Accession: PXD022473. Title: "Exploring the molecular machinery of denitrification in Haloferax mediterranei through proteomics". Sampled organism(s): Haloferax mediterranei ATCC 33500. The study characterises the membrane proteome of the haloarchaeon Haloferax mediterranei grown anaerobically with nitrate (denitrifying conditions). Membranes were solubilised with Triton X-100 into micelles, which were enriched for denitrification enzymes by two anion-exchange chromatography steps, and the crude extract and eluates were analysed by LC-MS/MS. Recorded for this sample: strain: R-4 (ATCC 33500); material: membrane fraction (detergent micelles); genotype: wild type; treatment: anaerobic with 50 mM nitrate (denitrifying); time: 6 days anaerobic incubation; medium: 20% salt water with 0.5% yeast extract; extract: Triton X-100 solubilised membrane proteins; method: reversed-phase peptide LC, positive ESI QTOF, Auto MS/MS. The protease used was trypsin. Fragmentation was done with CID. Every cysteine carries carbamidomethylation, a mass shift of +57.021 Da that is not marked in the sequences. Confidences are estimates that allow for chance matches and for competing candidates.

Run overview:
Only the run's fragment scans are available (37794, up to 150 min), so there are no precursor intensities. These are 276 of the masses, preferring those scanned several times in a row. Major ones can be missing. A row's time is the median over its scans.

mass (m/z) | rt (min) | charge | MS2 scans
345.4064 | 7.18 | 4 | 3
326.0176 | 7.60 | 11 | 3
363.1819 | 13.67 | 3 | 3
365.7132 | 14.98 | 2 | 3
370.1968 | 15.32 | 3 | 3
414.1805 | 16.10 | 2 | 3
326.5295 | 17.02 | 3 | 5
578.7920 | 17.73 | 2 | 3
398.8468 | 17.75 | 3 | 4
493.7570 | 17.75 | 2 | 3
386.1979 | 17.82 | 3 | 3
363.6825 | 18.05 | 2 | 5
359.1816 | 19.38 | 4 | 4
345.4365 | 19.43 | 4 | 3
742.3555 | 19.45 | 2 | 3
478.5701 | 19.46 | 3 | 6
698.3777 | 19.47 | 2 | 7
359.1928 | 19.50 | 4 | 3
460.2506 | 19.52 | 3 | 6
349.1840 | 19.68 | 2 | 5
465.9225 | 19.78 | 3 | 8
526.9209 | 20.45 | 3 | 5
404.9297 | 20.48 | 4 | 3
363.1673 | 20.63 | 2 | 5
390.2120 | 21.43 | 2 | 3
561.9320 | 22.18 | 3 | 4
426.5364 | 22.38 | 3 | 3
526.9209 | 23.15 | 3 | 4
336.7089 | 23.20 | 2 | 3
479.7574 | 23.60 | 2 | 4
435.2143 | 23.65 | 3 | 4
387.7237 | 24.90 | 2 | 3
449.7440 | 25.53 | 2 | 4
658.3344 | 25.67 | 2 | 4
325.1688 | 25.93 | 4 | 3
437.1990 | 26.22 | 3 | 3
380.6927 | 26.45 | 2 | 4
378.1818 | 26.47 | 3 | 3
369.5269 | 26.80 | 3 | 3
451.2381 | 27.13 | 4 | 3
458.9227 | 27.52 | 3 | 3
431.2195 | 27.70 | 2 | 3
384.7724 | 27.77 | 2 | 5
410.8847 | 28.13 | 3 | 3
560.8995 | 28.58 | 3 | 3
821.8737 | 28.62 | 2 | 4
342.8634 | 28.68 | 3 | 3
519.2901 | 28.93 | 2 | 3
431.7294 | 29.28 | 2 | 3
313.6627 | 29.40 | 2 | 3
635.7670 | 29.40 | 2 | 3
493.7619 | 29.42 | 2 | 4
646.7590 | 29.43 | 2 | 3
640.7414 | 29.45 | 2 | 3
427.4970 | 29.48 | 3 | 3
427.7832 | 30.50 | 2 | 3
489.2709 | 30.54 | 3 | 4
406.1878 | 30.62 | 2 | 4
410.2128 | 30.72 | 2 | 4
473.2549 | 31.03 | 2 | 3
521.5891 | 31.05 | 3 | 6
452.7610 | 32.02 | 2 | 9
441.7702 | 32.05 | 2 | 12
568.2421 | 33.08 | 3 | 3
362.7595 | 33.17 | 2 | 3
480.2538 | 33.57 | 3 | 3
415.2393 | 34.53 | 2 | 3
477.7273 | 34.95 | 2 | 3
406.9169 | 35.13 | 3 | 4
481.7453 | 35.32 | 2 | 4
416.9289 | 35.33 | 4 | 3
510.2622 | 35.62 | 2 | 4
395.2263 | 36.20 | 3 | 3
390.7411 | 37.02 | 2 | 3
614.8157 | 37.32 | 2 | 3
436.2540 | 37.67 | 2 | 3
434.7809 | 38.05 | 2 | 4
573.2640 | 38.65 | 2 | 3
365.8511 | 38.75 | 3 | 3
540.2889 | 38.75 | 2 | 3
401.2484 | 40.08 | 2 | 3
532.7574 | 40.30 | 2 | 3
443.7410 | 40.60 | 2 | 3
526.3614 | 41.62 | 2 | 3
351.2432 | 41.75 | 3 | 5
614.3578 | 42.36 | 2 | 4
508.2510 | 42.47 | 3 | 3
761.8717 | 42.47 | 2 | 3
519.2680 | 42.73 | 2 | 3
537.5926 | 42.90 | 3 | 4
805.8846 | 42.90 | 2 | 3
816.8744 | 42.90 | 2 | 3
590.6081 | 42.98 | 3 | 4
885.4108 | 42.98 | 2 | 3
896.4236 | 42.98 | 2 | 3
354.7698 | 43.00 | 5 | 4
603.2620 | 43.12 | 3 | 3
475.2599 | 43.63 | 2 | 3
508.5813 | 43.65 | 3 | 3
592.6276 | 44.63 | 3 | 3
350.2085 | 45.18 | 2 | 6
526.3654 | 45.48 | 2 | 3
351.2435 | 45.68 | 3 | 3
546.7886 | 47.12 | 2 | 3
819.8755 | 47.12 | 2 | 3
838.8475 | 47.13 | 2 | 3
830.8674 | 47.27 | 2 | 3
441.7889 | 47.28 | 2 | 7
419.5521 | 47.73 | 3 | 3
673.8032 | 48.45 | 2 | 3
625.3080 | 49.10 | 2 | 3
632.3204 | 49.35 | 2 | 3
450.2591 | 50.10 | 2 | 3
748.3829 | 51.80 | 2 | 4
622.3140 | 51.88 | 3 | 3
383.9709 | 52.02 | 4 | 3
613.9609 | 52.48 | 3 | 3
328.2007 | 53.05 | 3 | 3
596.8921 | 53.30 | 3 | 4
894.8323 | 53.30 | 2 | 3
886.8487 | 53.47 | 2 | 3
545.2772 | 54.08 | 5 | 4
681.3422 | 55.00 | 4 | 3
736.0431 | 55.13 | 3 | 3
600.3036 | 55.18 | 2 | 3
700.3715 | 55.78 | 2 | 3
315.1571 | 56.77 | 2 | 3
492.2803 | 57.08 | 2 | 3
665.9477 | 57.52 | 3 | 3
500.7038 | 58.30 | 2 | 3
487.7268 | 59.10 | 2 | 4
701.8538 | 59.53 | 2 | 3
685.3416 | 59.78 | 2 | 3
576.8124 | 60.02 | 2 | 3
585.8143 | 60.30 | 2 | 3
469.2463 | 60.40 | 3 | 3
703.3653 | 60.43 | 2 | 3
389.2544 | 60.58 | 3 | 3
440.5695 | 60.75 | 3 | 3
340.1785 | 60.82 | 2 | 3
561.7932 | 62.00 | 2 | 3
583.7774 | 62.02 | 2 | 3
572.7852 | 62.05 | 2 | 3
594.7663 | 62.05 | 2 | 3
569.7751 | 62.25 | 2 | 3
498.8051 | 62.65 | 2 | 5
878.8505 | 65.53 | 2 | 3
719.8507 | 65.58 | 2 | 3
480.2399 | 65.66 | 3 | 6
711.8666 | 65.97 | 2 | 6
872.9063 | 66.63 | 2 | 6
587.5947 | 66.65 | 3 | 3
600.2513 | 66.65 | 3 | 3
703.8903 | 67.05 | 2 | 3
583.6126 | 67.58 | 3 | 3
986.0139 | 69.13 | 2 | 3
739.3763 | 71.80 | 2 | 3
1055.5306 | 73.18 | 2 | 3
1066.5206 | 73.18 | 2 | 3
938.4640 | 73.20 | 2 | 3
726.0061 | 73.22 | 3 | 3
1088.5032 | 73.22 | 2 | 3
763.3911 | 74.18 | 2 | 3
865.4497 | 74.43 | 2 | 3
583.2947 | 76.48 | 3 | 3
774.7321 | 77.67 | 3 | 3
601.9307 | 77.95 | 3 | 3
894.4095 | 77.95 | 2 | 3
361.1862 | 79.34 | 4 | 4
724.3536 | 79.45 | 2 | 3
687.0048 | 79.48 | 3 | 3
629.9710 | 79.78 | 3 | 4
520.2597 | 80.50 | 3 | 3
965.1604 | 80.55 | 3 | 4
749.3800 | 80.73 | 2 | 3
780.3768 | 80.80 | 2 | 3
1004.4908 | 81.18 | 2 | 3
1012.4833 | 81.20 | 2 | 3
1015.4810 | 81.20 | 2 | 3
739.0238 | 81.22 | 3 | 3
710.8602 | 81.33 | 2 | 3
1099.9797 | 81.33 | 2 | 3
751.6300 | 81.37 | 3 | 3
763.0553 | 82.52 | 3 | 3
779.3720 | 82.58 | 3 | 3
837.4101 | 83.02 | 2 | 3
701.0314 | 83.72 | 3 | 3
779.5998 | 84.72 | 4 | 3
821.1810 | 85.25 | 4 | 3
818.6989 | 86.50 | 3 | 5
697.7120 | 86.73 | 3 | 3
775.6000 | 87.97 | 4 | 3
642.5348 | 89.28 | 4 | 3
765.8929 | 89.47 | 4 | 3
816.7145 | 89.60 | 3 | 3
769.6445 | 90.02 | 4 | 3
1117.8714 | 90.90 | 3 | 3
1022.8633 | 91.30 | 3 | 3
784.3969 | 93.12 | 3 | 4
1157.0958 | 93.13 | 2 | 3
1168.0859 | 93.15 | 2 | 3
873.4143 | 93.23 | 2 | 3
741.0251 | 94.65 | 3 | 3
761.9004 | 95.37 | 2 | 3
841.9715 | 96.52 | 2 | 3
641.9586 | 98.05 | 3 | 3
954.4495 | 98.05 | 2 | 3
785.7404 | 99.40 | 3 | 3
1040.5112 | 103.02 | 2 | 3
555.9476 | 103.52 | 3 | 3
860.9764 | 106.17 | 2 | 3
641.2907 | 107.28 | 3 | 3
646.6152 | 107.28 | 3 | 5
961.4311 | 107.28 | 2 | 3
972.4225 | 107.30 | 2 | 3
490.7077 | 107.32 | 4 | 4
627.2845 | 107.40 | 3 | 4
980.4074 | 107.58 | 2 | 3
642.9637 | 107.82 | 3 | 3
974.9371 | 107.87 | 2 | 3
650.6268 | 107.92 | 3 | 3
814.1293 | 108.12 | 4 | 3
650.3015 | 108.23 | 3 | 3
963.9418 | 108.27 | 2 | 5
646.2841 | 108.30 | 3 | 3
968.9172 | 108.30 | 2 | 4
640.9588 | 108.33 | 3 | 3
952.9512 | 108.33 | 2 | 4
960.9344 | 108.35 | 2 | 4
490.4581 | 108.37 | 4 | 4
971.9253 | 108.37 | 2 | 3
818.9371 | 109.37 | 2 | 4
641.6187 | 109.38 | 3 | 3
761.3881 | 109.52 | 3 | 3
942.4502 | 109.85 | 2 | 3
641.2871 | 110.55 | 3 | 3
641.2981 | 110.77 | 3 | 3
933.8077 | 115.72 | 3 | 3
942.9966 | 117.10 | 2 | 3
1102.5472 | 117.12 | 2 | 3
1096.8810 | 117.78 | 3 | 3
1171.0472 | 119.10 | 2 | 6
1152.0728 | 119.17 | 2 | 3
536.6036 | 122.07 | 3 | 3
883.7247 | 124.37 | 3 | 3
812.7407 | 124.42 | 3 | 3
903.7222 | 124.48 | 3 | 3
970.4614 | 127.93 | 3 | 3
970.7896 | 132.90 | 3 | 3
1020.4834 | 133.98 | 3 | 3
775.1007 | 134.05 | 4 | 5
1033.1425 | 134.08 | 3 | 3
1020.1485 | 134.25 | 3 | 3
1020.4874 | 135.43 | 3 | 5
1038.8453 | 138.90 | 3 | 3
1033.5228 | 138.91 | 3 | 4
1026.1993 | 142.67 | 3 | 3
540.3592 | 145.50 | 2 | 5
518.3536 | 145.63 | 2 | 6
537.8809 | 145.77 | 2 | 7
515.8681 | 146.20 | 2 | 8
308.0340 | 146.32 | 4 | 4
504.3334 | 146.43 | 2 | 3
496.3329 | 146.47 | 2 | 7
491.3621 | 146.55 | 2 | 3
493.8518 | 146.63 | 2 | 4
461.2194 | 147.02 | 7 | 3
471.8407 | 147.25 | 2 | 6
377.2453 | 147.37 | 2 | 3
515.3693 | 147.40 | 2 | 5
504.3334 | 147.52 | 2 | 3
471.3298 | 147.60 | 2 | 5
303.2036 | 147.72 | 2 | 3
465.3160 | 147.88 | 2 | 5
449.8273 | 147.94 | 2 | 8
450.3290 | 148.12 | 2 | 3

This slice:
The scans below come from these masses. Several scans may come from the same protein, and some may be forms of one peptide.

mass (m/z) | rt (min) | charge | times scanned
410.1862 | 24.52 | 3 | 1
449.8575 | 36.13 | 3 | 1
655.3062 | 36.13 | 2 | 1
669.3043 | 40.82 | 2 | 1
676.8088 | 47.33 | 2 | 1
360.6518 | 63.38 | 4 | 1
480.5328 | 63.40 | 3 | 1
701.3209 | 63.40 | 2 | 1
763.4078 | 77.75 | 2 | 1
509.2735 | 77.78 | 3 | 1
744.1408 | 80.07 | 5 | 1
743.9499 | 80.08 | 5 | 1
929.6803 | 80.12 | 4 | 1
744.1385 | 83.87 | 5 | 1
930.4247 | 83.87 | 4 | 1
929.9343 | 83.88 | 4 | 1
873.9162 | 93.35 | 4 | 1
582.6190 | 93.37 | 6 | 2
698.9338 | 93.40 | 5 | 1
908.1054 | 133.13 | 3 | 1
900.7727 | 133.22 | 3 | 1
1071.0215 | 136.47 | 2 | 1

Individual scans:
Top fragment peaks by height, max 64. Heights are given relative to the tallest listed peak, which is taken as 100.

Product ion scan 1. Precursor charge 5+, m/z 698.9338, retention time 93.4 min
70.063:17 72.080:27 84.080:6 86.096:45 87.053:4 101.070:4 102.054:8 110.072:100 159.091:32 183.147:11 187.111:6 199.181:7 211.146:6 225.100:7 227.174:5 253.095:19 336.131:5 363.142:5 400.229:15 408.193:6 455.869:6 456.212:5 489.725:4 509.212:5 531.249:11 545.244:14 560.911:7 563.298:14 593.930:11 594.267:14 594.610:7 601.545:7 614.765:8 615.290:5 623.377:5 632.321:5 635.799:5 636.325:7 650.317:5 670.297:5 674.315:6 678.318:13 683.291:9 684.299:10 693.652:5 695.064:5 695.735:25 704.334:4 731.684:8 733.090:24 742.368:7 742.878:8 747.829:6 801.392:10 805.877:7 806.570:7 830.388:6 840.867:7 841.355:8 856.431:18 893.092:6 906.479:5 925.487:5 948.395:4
Fragment assignments: 400.23 y4 | 563.30 y5 | 678.32 y6 | 408.19 y7²⁺ | 489.73 y8²⁺ | 614.77 y10²⁺ | 683.29 y11²⁺ | 455.87 y11³⁺ | 747.83 y12²⁺ | 840.87 y13²⁺ | 560.91 y13³⁺ | 593.93 y14³⁺ | 693.65 y17³⁺ | 801.39 y20³⁺ | 253.10 b2 | 509.21 b5 | 545.24 b10²⁺ | 650.32 b12²⁺ | 742.37 b14²⁺ | 856.43 b16²⁺ | 363.14 b3-H2O | 225.10 a2 | 183.15 PI-CO internal | 199.18 IL-CO internal | 211.15 PI internal | 227.17 IL internal | 623.38 PILALD internal | 70.06 imm(P) | 72.08 imm(V) | 86.10 imm(L/I) | 101.07 imm(Q) | 102.05 imm(E) | 110.07 imm(H) | 159.09 imm(W) | 594.27 y14³⁺ 13C
Best hit: HDQGALWGSHPILALDVWEHSYYHDYGPAR
P(correct): 0.99
Also possible: none

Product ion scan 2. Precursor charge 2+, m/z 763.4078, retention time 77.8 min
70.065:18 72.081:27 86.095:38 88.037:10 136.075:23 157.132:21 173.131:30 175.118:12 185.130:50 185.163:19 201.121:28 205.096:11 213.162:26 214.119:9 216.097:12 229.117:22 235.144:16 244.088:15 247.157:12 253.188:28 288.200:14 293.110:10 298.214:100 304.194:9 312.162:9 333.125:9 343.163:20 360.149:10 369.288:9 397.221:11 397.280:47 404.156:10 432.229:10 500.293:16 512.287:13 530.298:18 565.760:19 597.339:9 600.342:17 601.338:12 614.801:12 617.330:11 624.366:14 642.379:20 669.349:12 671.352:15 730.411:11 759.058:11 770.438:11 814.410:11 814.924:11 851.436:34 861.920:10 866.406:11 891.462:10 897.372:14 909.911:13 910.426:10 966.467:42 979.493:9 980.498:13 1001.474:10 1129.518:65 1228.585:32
Fragment assignments: 175.12 y1 | 288.20 y2 | 530.30 y4 | 617.33 y5 | 851.44 y7 | 966.47 y8 | 1129.52 y9 | 1228.59 y10 | 614.80 y10²⁺ | 671.35 y11²⁺ | 185.13 b2 | 298.21 b3 | 397.28 b4 | 891.46 b8-H2O | 157.13 a2 | 369.29 a4 | 185.16 LV-CO internal | 213.16 LV internal | 72.08 imm(V) | 86.10 imm(L/I) | 136.08 imm(Y)
Best hit: ALLVYDSFSNQLR
P(correct): 0.99
Also possible: none

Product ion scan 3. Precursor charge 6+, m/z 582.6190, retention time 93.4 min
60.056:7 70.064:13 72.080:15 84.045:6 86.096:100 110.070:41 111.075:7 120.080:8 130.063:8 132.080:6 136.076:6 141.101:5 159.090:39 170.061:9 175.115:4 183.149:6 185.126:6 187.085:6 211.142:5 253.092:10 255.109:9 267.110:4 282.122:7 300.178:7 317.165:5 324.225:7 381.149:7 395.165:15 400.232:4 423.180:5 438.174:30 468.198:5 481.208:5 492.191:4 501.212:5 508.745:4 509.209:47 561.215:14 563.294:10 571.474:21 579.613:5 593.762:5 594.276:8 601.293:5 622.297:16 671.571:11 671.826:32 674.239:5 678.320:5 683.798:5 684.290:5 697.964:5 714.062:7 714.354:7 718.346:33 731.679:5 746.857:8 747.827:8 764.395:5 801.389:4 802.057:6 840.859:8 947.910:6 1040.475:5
Same neutral mass as scan 1, in a different charge state and at about the same time. Shared peaks include scan 1's b2, b5, y4, y5, y6, y12²⁺, y13²⁺ and y20³⁺.
Fragment assignments: 400.23 y4 | 563.29 y5 | 678.32 y6 | 747.83 y12²⁺ | 840.86 y13²⁺ | 947.91 y15²⁺ | 801.39 y20³⁺ | 253.09 b2 | 381.15 b3 | 438.17 b4 | 509.21 b5 | 255.11 b5²⁺ | 622.30 b6 | 593.76 b11²⁺ | 481.21 y8-NH3²⁺ | 492.19 b5-NH3 | 468.20 b9-NH3²⁺ | 579.61 p-H2O⁶⁺ | 183.15 PI-CO internal | 211.14 PI internal | 267.11 EH internal | 324.23 PIL internal | 70.06 imm(P) | 72.08 imm(V) | 84.05 imm(E-H2O) | 86.10 imm(L/I) | 110.07 imm(H) | 136.08 imm(Y) | 159.09 imm(W) | 111.08 imm(H) 13C
Best hit: HDQGALWGSHPILALDVWEHSYYHDYGPAR
P(correct): 0.90
Also possible: none

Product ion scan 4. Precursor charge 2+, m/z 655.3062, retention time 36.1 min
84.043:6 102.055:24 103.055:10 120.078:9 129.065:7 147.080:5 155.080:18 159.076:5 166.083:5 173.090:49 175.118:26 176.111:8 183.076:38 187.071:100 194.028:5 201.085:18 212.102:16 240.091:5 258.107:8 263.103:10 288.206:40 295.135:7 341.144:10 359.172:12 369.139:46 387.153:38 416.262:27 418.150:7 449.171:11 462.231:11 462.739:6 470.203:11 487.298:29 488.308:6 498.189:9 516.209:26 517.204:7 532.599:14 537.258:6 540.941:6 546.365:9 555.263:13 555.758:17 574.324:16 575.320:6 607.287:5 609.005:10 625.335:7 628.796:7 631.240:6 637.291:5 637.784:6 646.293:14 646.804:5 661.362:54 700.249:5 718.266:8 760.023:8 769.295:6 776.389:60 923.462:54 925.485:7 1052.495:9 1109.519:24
Fragment assignments: 175.12 y1 | 288.21 y2 | 416.26 y4 | 487.30 y5 | 574.32 y6 | 661.36 y7 | 776.39 y8 | 923.46 y9 | 462.23 y9²⁺ | 1052.50 y10 | 1109.52 y11 | 555.26 y11²⁺ | 201.09 b2 | 258.11 b3 | 387.15 b4 | 183.08 b2-H2O | 369.14 b4-H2O | 516.21 b5-H2O | 631.24 b6-H2O | 718.27 b7-H2O | 102.06 a1 | 173.09 a2 | 646.29 p-H2O²⁺ | 129.07 AG internal | 159.08 SA internal | 187.07 GE internal | 263.10 FD internal | 84.04 imm(E-H2O)
Best hit: EAGEFDSSAGAIR
P(correct): 0.99
Also possible: none

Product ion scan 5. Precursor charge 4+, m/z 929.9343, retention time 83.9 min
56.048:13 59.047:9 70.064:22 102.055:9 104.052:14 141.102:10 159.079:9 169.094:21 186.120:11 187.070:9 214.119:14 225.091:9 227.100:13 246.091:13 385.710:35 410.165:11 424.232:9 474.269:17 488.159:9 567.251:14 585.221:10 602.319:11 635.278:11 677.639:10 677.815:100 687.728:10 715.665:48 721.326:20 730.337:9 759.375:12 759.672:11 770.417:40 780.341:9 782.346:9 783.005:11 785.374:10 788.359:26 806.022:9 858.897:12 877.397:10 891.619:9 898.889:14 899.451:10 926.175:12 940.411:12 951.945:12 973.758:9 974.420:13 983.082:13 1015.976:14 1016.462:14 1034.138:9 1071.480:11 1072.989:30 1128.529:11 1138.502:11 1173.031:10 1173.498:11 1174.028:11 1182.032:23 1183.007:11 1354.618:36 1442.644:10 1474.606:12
Fragment assignments: 474.27 y4 | 602.32 y6 | 770.42 y8 | 385.71 y8²⁺ | 899.45 y9 | 1128.53 y12 | 1354.62 y14 | 677.82 y14²⁺ | 721.33 y15²⁺ | 214.12 b2 | 567.25 b5 | 785.37 b14²⁺ | 858.90 b15²⁺ | 951.95 b16²⁺ | 1015.98 b17²⁺ | 677.64 b17³⁺ | 1072.99 b18²⁺ | 715.67 b18³⁺ | 1138.50 b19²⁺ | 1182.03 b20²⁺ | 788.36 b20³⁺ | 983.08 b26³⁺ | 898.89 y18-H2O²⁺ | 1173.03 b20-H2O²⁺ | 1173.50 b20-NH3²⁺ | 186.12 a2 | 187.07 EG internal | 246.09 NM internal | 70.06 imm(P) | 102.06 imm(E) | 104.05 imm(M)
Best hit: NVTHN(deam)GCGHILHDLFWQNMSPEGGDEPAGALADR
P(correct): 0.85
Also possible: none

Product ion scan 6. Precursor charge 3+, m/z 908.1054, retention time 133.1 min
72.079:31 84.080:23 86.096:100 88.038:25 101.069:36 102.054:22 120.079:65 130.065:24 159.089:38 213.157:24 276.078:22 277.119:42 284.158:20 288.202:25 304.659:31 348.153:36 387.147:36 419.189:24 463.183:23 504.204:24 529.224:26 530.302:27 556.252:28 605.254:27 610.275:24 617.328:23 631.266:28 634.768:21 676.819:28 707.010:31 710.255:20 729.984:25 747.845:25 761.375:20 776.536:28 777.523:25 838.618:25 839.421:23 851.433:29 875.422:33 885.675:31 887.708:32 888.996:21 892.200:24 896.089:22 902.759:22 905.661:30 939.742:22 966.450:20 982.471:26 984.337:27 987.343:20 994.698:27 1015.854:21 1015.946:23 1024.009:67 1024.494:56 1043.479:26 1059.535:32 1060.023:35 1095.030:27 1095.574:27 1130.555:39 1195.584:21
Fragment assignments: 288.20 y2 | 530.30 y4 | 617.33 y5 | 851.43 y7 | 1024.01 y19²⁺ | 1059.54 y20²⁺ | 1095.03 y21²⁺ | 1130.56 y22²⁺ | 463.18 b4 | 605.25 b6 | 348.15 FEA internal | 419.19 FEAA internal | 72.08 imm(V) | 86.10 imm(L/I) | 101.07 imm(Q) | 102.05 imm(E) | 120.08 imm(F) | 159.09 imm(W)
Best hit: GEFEAAAGAAGGWALLVYDSFSNQLR + a sodium ion in place of a proton (+21.982 Da) (site open)
P(correct): 0.40
Also possible: none

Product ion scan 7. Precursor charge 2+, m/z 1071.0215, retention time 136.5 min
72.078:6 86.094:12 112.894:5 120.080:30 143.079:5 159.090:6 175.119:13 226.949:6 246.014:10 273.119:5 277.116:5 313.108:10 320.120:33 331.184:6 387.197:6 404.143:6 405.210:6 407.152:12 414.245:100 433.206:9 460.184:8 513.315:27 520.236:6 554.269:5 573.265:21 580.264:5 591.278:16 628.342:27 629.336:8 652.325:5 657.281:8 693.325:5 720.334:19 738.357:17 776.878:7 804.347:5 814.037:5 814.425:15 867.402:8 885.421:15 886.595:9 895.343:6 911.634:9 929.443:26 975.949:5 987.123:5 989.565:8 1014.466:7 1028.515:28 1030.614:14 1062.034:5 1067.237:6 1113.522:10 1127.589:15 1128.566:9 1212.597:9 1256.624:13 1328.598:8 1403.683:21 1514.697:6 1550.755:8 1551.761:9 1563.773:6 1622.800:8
Fragment assignments: 175.12 y1 | 414.25 y4 | 513.32 y5 | 628.34 y6 | 814.43 y7 | 929.44 y8 | 1028.52 y9 | 1127.59 y10 | 1256.62 y11 | 1403.68 y12 | 1550.76 y13 | 320.12 b3 | 433.21 b4 | 520.24 b5 | 591.28 b6 | 738.36 b7 | 885.42 b8 | 1014.47 b9 | 1113.52 b10 | 1212.60 b11 | 573.27 b6-H2O | 720.33 b7-H2O | 867.40 b8-H2O | 1062.03 p-H2O²⁺ | 277.12 FE internal | 72.08 imm(V) | 86.09 imm(L/I) | 120.08 imm(F) | 159.09 imm(W) | 1551.76 y13 13C
Best hit: GDFISAFFEVVDWDVPAAR
P(correct): 0.99
Also possible: none

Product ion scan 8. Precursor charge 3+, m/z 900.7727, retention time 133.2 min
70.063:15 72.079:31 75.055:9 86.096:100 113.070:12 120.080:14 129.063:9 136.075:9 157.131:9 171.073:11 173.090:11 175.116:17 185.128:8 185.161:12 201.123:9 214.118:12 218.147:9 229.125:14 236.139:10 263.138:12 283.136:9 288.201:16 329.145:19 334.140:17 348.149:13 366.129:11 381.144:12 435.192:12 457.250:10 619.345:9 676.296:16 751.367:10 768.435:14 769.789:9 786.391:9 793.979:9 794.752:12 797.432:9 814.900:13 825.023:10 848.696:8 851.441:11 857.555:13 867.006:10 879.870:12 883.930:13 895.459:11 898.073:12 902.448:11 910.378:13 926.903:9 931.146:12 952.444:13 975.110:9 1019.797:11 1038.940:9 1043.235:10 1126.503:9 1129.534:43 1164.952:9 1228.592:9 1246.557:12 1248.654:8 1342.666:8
Against scan 2, the neutral mass is about 1174.50 Da heavier. Recurring here: that scan's y1, y2, y7, y9 and y10.
Fragment assignments: 175.12 y1 | 288.20 y2 | 851.44 y7 | 1129.53 y9 | 1228.59 y10 | 334.14 b3 | 676.30 b7 | 1246.56 b14 | 214.12 AAA internal | 366.13 YDS internal | 72.08 imm(V) | 86.10 imm(L/I) | 120.08 imm(F) | 136.08 imm(Y)
Best hit: GEFEAAAGAAGGWALLVYDSFSNQLR
P(correct): 0.90
Also possible: none

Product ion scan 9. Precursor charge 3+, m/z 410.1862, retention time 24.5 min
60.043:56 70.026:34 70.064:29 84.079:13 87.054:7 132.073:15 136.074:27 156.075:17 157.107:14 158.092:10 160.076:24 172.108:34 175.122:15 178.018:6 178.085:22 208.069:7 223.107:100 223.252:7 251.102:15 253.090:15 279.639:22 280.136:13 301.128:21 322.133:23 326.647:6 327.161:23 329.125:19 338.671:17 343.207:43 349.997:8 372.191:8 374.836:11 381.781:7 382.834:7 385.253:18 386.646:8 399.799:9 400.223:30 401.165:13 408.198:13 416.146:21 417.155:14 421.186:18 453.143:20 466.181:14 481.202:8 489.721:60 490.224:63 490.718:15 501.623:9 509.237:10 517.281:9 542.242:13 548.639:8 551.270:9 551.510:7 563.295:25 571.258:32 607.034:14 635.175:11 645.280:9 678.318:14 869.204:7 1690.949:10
Against scan 1, the neutral mass is about 2262.10 Da lighter. Recurring here: that scan's y4, y5, y6, y7²⁺ and y8²⁺.
Fragment assignments: 175.12 y1 | 343.21 y3 | 172.11 y3²⁺ | 400.22 y4 | 563.30 y5 | 678.32 y6 | 408.20 y7²⁺ | 489.72 y8²⁺ | 571.26 y9²⁺ | 251.10 b2 | 157.11 y1-H2O | 158.09 y1-NH3 | 481.20 y8-NH3²⁺ | 223.11 a2 | 70.06 imm(P) | 136.07 imm(Y) | 490.22 y8²⁺ 13C
Best hit: SYYHDYGPAR
P(correct): 0.99
Also possible: none

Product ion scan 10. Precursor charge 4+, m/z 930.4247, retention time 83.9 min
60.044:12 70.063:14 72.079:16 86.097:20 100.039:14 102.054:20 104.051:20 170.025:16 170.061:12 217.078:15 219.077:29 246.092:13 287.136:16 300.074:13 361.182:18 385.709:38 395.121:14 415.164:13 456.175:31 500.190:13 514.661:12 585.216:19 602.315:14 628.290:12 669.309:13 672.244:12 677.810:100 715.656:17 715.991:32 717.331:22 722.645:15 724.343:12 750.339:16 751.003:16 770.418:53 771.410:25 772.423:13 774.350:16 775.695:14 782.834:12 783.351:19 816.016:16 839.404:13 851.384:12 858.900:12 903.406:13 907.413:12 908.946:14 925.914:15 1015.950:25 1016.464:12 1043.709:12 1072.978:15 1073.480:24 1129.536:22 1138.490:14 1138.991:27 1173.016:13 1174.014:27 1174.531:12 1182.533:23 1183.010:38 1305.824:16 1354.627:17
Fragment assignments: 361.18 y3 | 602.32 y6 | 770.42 y8 | 385.71 y8²⁺ | 1354.63 y14 | 677.81 y14²⁺ | 858.90 b15²⁺ | 1015.95 b17²⁺ | 1072.98 b18²⁺ | 715.66 b18³⁺ | 1138.49 b19²⁺ | 669.31 y14-NH3²⁺ | 1173.02 b20-H2O²⁺ | 60.04 imm(S) | 70.06 imm(P) | 72.08 imm(V) | 86.10 imm(L/I) | 102.05 imm(E) | 104.05 imm(M) | 715.99 b18³⁺ 13C | 1073.48 b18²⁺ 13C | 1138.99 b19²⁺ 13C
Best hit: NVTHN(deam)GCGHILHDLFWQNMSPEGGDEPAGALADR isolated at M+2
P(correct): 0.45
Also possible: N(deam)VTHNGCGHILHDLFWQNMSPEGGDEPAGALADR isolated at M+2 (confidence 0.15)

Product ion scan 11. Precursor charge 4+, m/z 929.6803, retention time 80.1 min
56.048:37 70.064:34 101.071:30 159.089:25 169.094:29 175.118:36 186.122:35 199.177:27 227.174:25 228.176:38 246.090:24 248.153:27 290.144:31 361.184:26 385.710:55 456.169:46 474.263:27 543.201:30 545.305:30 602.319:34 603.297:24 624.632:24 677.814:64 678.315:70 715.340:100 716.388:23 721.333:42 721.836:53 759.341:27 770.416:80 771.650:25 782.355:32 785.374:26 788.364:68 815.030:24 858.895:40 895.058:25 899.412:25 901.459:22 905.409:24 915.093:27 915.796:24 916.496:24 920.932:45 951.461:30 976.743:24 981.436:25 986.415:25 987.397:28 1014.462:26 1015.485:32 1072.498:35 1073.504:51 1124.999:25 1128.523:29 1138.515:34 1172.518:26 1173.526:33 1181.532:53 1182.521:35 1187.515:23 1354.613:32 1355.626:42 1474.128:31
Compared with scan 5, the neutral mass is about 1.02 Da lighter. Recurring here: that scan's y4, y6, y8, y8²⁺, y12, y14, y14²⁺ and y15²⁺. Shifted by that mass, divided by the ion's charge: that scan's b17²⁺ to 1015.49, b18²⁺ to 1072.50, b18³⁺ to 715.34, b20²⁺ to 1181.53.
Fragment assignments: 175.12 y1 | 290.14 y2 | 361.18 y3 | 474.26 y4 | 545.31 y5 | 602.32 y6 | 770.42 y8 | 385.71 y8²⁺ | 1128.52 y12 | 1354.61 y14 | 677.81 y14²⁺ | 721.33 y15²⁺ | 951.46 b16²⁺ | 1015.49 b17²⁺ | 1072.50 b18²⁺ | 715.34 b18³⁺ | 1181.53 b20²⁺ | 1172.52 b20-H2O²⁺ | 186.12 a2 | 456.17 PEGGD internal | 70.06 imm(P) | 101.07 imm(Q) | 159.09 imm(W) | 678.32 y14²⁺ 13C | 721.84 y15²⁺ 13C | 1355.63 y14 13C
Best hit: NVTHNGCGHILHDLFWQNMSPEGGDEPAGALADR
P(correct): 0.90
Also possible: none

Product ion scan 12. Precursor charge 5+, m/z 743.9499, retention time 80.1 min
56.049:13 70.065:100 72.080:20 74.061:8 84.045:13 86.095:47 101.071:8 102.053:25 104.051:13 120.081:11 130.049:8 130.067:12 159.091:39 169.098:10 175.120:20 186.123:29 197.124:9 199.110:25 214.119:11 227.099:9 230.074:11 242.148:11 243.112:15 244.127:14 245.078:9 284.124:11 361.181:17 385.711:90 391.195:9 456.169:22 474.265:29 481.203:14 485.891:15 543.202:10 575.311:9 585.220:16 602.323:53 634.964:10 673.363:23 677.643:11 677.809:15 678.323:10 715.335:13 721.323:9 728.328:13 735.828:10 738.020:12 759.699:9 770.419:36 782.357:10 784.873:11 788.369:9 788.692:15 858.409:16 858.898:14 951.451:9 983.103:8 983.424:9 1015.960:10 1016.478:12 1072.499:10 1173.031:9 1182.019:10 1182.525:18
The same neutral mass as scan 11, at another charge and at about the same time. Shared peaks include scan 11's y1, y3, y4, y6, y8, y8²⁺, y14²⁺ and y15²⁺.
Fragment assignments: 175.12 y1 | 361.18 y3 | 474.27 y4 | 602.32 y6 | 673.36 y7 | 770.42 y8 | 385.71 y8²⁺ | 677.81 y14²⁺ | 721.32 y15²⁺ | 214.12 b2 | 728.33 b13²⁺ | 485.89 b13³⁺ | 784.87 b14²⁺ | 858.41 b15²⁺ | 951.45 b16²⁺ | 1072.50 b18²⁺ | 715.34 b18³⁺ | 1173.03 b20-NH3²⁺ | 186.12 a2 | 169.10 PA internal | 242.15 GAL internal | 245.08 DE internal | 284.12 PEG internal | 456.17 PEGGD internal | 70.07 imm(P) | 72.08 imm(V) | 74.06 imm(T) | 84.05 imm(E-H2O) | 86.10 imm(L/I) | 101.07 imm(Q) | 104.05 imm(M) | 120.08 imm(F) | 159.09 imm(W)
Best hit: NVTHNGCGHILHDLFWQNMSPEGGDEPAGALADR
P(correct): 0.90
Also possible: none

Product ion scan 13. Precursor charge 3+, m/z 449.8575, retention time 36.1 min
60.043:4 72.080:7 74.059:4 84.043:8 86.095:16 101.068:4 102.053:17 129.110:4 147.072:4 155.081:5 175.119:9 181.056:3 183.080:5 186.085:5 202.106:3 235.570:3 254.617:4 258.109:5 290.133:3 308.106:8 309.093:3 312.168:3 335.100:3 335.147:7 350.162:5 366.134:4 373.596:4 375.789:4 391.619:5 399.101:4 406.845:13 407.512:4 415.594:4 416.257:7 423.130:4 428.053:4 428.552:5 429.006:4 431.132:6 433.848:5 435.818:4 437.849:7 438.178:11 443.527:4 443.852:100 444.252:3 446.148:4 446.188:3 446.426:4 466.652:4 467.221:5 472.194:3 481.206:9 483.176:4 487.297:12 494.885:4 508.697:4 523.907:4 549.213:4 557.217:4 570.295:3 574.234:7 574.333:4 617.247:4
Compared with scan 4, this peptide measures about 37.95 Da heavier. Recurring here: that scan's b3, y1, y4, y5 and y6. Shifted by that mass, divided by the ion's charge: that scan's y9²⁺ to 481.21, y11²⁺ to 574.23.
Fragment assignments: 175.12 y1 | 416.26 y4 | 487.30 y5 | 574.33 y6 | 481.21 y9²⁺ | 574.23 y11²⁺ | 258.11 b3 | 472.19 y9-H2O²⁺ | 102.05 a1 | 443.85 p-H2O³⁺ | 84.04 imm(E-H2O) | 86.10 imm(L/I)
Best hit: EAGEFDSSAGAIR, carrying a calcium ion in place of two protons (+37.947 Da) at an undetermined site
P(correct): 0.90
Also possible: none

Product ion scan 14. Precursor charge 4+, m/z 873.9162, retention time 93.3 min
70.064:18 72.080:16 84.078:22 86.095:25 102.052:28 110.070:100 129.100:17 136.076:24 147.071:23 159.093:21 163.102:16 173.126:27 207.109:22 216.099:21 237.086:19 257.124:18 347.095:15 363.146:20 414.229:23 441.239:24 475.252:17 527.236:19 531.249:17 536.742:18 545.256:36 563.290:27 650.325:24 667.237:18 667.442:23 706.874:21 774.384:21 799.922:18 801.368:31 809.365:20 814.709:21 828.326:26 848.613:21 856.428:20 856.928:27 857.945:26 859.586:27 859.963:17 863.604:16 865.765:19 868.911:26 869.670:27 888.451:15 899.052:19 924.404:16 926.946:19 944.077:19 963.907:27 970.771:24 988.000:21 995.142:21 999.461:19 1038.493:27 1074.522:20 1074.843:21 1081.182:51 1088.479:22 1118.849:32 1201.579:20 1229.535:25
Fragment assignments: no ion series assigned
Best hit: none found

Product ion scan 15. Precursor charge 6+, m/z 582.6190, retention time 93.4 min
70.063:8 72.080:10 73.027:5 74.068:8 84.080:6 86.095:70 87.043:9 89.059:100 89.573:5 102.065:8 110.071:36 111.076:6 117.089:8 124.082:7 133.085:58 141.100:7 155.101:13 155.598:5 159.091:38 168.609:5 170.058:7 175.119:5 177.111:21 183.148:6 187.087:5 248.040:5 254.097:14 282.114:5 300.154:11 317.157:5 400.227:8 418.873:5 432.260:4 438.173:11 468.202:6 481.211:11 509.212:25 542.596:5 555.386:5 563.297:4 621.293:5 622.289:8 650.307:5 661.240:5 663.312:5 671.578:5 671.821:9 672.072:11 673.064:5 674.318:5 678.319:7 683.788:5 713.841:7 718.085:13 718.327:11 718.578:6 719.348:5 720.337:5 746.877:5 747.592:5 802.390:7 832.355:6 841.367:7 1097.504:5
Same precursor as scan 3 and at about the same time. The peaks in common include that scan's b4, b5, b6, y4, y5 and y6.
Fragment assignments: 175.12 y1 | 400.23 y4 | 563.30 y5 | 678.32 y6 | 438.17 b4 | 509.21 b5 | 622.29 b6 | 650.31 b12²⁺ | 481.21 y8-NH3²⁺ | 832.36 y13-NH3²⁺ | 468.20 b9-NH3²⁺ | 300.15 ALD internal | 70.06 imm(P) | 72.08 imm(V) | 86.10 imm(L/I) | 110.07 imm(H) | 159.09 imm(W)
Best hit: HDQGALWGSHPILALDVWEHSYYHDYGPAR
P(correct): 0.90
Also possible: none

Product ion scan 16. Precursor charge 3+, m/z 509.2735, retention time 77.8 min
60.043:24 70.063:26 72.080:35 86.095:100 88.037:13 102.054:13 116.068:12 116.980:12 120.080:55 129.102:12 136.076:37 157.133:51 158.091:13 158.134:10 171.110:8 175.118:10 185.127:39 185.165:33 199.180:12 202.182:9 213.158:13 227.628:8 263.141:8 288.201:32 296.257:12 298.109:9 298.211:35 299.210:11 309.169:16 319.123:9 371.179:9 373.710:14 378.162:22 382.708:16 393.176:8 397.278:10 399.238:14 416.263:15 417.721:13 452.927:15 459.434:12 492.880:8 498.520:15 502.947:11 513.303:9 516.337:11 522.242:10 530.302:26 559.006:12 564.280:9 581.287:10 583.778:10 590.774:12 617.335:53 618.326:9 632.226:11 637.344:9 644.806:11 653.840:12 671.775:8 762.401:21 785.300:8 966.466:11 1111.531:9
The same neutral mass as scan 2, at another charge and at about the same time. The peaks in common include scan 2's b2, b3, b4, y1, y2, y4, y5 and y8.
Fragment assignments: 175.12 y1 | 288.20 y2 | 416.26 y3 | 530.30 y4 | 617.34 y5 | 309.17 y5²⁺ | 382.71 y6²⁺ | 966.47 y8 | 185.13 b2 | 298.21 b3 | 397.28 b4 | 762.40 b7 | 158.09 y1-NH3 | 399.24 y3-NH3 | 157.13 a2 | 185.17 LV-CO internal | 213.16 LV internal | 378.16 VYD internal | 72.08 imm(V) | 86.10 imm(L/I) | 120.08 imm(F) | 136.08 imm(Y)
Best hit: ALLVYDSFSNQLR
P(correct): 0.99
Also possible: none

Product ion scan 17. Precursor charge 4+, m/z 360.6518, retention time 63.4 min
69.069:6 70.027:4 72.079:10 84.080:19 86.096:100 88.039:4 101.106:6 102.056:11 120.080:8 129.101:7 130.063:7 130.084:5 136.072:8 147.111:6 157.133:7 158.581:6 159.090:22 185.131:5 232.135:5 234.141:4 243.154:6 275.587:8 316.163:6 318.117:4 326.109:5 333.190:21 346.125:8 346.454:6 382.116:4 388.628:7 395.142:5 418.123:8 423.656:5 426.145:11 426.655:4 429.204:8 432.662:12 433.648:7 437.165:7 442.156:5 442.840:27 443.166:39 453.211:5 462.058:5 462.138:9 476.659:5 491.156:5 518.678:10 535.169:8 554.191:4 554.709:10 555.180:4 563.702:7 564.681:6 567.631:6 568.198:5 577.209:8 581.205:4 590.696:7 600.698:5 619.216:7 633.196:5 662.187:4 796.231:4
Fragment assignments: 147.11 y1 | 333.19 y2 | 432.66 y7²⁺ | 563.70 y9²⁺ | 185.13 b2 | 429.20 b4 | 129.10 y1-H2O | 130.08 y1-NH3 | 316.16 y2-NH3 | 395.14 y6-H2O²⁺ | 423.66 y7-H2O²⁺ | 554.71 y9-H2O²⁺ | 619.22 y10-H2O²⁺ | 157.13 a2 | 84.08 imm(K-NH3) | 86.10 imm(L/I) | 88.04 imm(D) | 101.11 imm(K) | 102.06 imm(E) | 120.08 imm(F) | 159.09 imm(W)
Best hit: IAEDFGSYDAWK plus a calcium ion in place of two protons (+37.947 Da), site not determined
P(correct): 0.90
Also possible: none

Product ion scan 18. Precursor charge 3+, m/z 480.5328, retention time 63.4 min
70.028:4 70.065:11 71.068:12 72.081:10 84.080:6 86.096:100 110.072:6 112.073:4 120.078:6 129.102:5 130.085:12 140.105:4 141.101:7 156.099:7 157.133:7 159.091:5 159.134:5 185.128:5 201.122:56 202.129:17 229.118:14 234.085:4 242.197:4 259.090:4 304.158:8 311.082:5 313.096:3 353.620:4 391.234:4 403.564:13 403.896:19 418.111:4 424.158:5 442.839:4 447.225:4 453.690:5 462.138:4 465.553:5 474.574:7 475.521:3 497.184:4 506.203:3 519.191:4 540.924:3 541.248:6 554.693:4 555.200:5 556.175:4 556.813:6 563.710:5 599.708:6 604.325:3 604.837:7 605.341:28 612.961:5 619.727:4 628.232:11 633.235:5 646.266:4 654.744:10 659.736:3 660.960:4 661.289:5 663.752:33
Fragment assignments: no ion series assigned
Best hit: not identified

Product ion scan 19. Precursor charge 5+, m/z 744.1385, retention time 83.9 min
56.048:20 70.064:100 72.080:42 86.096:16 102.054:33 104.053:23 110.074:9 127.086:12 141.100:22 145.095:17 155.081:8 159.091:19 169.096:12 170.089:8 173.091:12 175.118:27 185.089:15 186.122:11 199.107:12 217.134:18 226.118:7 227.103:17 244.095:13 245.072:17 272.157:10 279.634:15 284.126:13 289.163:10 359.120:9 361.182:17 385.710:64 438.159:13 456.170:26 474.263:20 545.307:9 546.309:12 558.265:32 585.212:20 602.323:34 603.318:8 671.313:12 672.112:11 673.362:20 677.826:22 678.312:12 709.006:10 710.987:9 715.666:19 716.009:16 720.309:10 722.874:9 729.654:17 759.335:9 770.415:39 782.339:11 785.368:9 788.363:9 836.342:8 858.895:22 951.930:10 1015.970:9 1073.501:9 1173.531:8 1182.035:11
The same neutral mass as scan 5, in a different charge state and at about the same time. Shared peaks include that scan's b18³⁺, b20²⁺, b20³⁺, y4, y6, y8, y8²⁺ and y14²⁺.
Fragment assignments: 175.12 y1 | 361.18 y3 | 474.26 y4 | 545.31 y5 | 602.32 y6 | 673.36 y7 | 770.42 y8 | 385.71 y8²⁺ | 677.83 y14²⁺ | 284.13 b5²⁺ | 671.31 b12²⁺ | 785.37 b14²⁺ | 858.90 b15²⁺ | 951.93 b16²⁺ | 1015.97 b17²⁺ | 715.67 b18³⁺ | 759.34 b19³⁺ | 1182.04 b20²⁺ | 788.36 b20³⁺ | 720.31 b13-NH3²⁺ | 1173.53 b20-NH3²⁺ | 186.12 a2 | 169.10 PA internal | 199.11 PE-CO internal | 226.12 PAG internal | 227.10 PE internal | 359.12 EGGD internal | 456.17 PEGGD internal | 585.21 PEGGDE internal | 70.06 imm(P) | 72.08 imm(V) | 86.10 imm(L/I) | 102.05 imm(E) | 104.05 imm(M) | 110.07 imm(H) | 159.09 imm(W)
Best hit: NVTHN(deam)GCGHILHDLFWQNMSPEGGDEPAGALADR
P(correct): 0.60
Also possible: N(deam)VTHNGCGHILHDLFWQNMSPEGGDEPAGALADR (confidence 0.25)
These differ only in where the modification sits.

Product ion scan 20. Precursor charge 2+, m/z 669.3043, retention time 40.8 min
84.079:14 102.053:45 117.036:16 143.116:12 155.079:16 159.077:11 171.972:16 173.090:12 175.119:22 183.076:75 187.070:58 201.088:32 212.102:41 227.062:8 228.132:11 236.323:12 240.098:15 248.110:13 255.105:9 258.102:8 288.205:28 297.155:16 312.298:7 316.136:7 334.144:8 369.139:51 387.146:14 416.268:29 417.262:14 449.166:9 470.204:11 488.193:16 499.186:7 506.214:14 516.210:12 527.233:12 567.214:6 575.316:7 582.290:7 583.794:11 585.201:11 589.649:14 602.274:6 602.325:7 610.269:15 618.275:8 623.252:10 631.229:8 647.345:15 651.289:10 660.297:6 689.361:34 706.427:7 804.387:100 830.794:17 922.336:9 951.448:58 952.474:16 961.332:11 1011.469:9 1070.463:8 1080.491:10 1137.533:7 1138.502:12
Compared with scan 4, the neutral mass is about 28.00 Da heavier. Shared peaks include that scan's b2, b4, y1, y2 and y4. Shifted by that mass: scan 4's y6 to 602.33, y7 to 689.36, y8 to 804.39, y9 to 951.45, y10 to 1080.49.
Fragment assignments: 175.12 y1 | 288.21 y2 | 416.27 y4 | 602.33 y6 | 689.36 y7 | 804.39 y8 | 951.45 y9 | 1080.49 y10 | 1137.53 y11 | 201.09 b2 | 387.15 b4 | 922.34 b9 | 183.08 b2-H2O | 240.10 b3-H2O | 369.14 b4-H2O | 516.21 b5-H2O | 631.23 b6-H2O | 102.05 a1 | 173.09 a2 | 660.30 p-H2O²⁺ | 159.08 GE-CO internal | 187.07 GE internal | 449.17 GEFD internal
Best hit: EAGEFDSS(fo)AGAIR
P(correct): 0.85
Also possible: none

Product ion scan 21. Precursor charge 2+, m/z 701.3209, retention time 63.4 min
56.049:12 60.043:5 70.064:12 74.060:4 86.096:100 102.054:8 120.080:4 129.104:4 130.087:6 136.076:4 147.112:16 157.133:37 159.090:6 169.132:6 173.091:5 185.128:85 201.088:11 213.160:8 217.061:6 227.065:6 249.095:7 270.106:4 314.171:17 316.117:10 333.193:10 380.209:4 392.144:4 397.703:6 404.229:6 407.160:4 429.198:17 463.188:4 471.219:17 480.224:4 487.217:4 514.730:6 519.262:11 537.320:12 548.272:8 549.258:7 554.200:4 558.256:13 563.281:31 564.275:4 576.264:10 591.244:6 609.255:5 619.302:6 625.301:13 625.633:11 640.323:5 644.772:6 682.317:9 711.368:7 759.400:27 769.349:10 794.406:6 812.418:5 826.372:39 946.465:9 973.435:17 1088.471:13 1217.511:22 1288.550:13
Compared with scan 17, this peptide measures about 37.95 Da lighter. Recurring here: that scan's b2, b4, y1 and y2.
Fragment assignments: 147.11 y1 | 333.19 y2 | 404.23 y3 | 519.26 y4 | 682.32 y5 | 769.35 y6 | 826.37 y7 | 973.44 y8 | 487.22 y8²⁺ | 1088.47 y9 | 1217.51 y10 | 609.26 y10²⁺ | 1288.55 y11 | 644.77 y11²⁺ | 185.13 b2 | 314.17 b3 | 429.20 b4 | 576.26 b5 | 130.09 y1-NH3 | 558.26 b5-H2O | 157.13 a2 | 548.27 a5 | 173.09 AE-CO internal | 201.09 AE internal | 392.14 EDF internal | 60.04 imm(S) | 86.10 imm(L/I) | 102.05 imm(E) | 120.08 imm(F) | 136.08 imm(Y) | 159.09 imm(W)
Best hit: IAEDFGSYDAWK
P(correct): 0.99
Also possible: none

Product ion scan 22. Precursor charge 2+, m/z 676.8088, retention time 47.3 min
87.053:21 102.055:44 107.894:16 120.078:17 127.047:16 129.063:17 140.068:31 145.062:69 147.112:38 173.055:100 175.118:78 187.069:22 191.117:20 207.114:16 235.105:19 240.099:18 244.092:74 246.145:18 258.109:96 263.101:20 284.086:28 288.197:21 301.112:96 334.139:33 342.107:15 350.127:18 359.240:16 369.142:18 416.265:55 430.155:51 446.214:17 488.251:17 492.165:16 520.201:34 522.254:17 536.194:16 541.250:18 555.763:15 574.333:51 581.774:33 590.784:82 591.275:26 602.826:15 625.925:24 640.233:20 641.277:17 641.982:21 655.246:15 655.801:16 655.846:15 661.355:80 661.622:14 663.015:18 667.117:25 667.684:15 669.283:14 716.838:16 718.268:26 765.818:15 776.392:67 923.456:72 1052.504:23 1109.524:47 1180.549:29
Compared with scan 4, this peptide measures about 43.01 Da heavier. The peaks in common include scan 4's y1, y4, y6, y7, y8, y9, y10 and y11. Moved by the same mass: scan 4's b2 to 244.09, b3 to 301.11, b4 to 430.16.
Fragment assignments: 175.12 y1 | 359.24 y3 | 416.27 y4 | 574.33 y6 | 661.36 y7 | 776.39 y8 | 923.46 y9 | 1052.50 y10 | 1109.52 y11 | 1180.55 y12 | 590.78 y12²⁺ | 173.06 b1 | 244.09 b2 | 301.11 b3 | 430.16 b4 | 581.77 y12-H2O²⁺ | 145.06 a1 | 187.07 GE internal | 240.10 AGE-H2O internal | 258.11 AGE internal | 263.10 FD internal | 334.14 GEF internal | 102.06 imm(E) | 120.08 imm(F)
Best hit: (carb)-EAGEFDSSAGAIR
P(correct): 0.90
Also possible: none

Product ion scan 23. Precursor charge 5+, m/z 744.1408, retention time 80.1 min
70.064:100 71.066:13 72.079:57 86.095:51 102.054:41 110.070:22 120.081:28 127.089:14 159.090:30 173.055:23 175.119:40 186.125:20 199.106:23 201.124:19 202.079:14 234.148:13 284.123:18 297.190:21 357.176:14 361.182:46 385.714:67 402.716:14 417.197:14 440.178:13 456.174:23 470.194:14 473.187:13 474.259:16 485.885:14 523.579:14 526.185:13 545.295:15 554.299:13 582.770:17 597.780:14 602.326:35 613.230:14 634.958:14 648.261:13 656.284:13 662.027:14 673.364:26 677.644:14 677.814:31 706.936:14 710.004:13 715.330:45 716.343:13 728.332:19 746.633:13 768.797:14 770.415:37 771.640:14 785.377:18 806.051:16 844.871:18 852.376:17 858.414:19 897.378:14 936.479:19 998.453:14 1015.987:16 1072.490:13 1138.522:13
Fragment assignments: 175.12 y1 | 361.18 y3 | 474.26 y4 | 545.30 y5 | 602.33 y6 | 673.36 y7 | 770.42 y8 | 385.71 y8²⁺ | 677.81 y14²⁺ | 728.33 b13²⁺ | 485.89 b13³⁺ | 523.58 b14³⁺ | 858.41 b15²⁺ | 1072.49 b18²⁺ | 715.33 b18³⁺ | 186.13 a2 | 173.06 GD internal | 201.12 VT internal | 284.12 PEG internal | 456.17 PEGGD internal | 70.06 imm(P) | 72.08 imm(V) | 86.10 imm(L/I) | 102.05 imm(E) | 110.07 imm(H) | 120.08 imm(F) | 159.09 imm(W) | 71.07 imm(P) 13C
Best hit: NVTHNGCGHILHDLFWQNMSPEGGDEPAGALADR isolated at M+1
P(correct): 0.50
Also possible: NVTHNGCGHILHDLFWQN(deam)MSPEGGDEPAGALADR (confidence 0.20); NVTHN(deam)GCGHILHDLFWQNMSPEGGDEPAGALADR (confidence 0.10); NVTHNGCGHILHDLFWQ(deam)NMSPEGGDEPAGALADR (confidence 0.05)
Deamidation and a 13C precursor both add about 1 Da.

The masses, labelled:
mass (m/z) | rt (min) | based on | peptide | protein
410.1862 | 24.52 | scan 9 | SYYHDYGPAR | Superoxide dismutase (A0A059TWT2)
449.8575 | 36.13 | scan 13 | EAGEFDSSAGAIR plus a calcium ion in place of two protons (+37.947 Da), site not determined | Superoxide dismutase (A0A059TWT2)
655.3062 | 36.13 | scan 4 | EAGEFDSSAGAIR | Superoxide dismutase (A0A059TWT2)
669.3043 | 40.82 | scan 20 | EAGEFDSS(fo)AGAIR | Superoxide dismutase (A0A059TWT2)
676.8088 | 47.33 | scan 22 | (carb)-EAGEFDSSAGAIR | Superoxide dismutase (A0A059TWT2)
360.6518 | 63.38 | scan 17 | IAEDFGSYDAWK with a calcium ion in place of two protons (+37.947 Da) (unlocalised) | a variant or close relative of Superoxide dismutase (A0A059TWT2)
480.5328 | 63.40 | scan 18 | not assigned | -
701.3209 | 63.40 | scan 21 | IAEDFGSYDAWK | a variant or close relative of Superoxide dismutase (A0A059TWT2)
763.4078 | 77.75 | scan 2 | ALLVYDSFSNQLR | Superoxide dismutase (A0A059TWT2)
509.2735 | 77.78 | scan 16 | ALLVYDSFSNQLR | Superoxide dismutase (A0A059TWT2)
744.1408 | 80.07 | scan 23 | NVTHNGCGHILHDLFWQNMSPEGGDEPAGALADR isolated at M+1 (uncertain) | Superoxide dismutase (A0A059TWT2)
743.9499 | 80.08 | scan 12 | NVTHNGCGHILHDLFWQNMSPEGGDEPAGALADR | Superoxide dismutase (A0A059TWT2)
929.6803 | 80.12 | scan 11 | NVTHNGCGHILHDLFWQNMSPEGGDEPAGALADR | Superoxide dismutase (A0A059TWT2)
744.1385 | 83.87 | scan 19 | NVTHN(deam)GCGHILHDLFWQNMSPEGGDEPAGALADR (site uncertain) | Superoxide dismutase (A0A059TWT2)
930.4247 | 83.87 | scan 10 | NVTHN(deam)GCGHILHDLFWQNMSPEGGDEPAGALADR isolated at M+2 (only a guess) | Superoxide dismutase (A0A059TWT2), if the peptide is right
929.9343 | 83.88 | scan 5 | NVTHN(deam)GCGHILHDLFWQNMSPEGGDEPAGALADR | Superoxide dismutase (A0A059TWT2)
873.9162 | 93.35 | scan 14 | not assigned | -
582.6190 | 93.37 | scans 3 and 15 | HDQGALWGSHPILALDVWEHSYYHDYGPAR | Superoxide dismutase (A0A059TWT2)
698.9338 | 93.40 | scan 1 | HDQGALWGSHPILALDVWEHSYYHDYGPAR | Superoxide dismutase (A0A059TWT2)
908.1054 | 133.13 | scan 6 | GEFEAAAGAAGGWALLVYDSFSNQLR and a sodium ion in place of a proton (+21.982 Da), position not fixed by the fragments (only a guess) | Superoxide dismutase (A0A059TWT2), if the peptide is right
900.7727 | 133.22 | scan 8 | GEFEAAAGAAGGWALLVYDSFSNQLR | Superoxide dismutase (A0A059TWT2)
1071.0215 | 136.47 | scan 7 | GDFISAFFEVVDWDVPAAR | Superoxide dismutase (A0A059TWT2)

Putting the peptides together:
- Scans 1, 2, 3, 4, 5, 7, 8, 9, 11, 12, 13, 15, 16, 17, 19, 20, 21, 22 and 23: 8 peptides of Superoxide dismutase (BM92_16000, A0A059TWT2) or of its close relatives. Scans 6 and 10 may belong here too.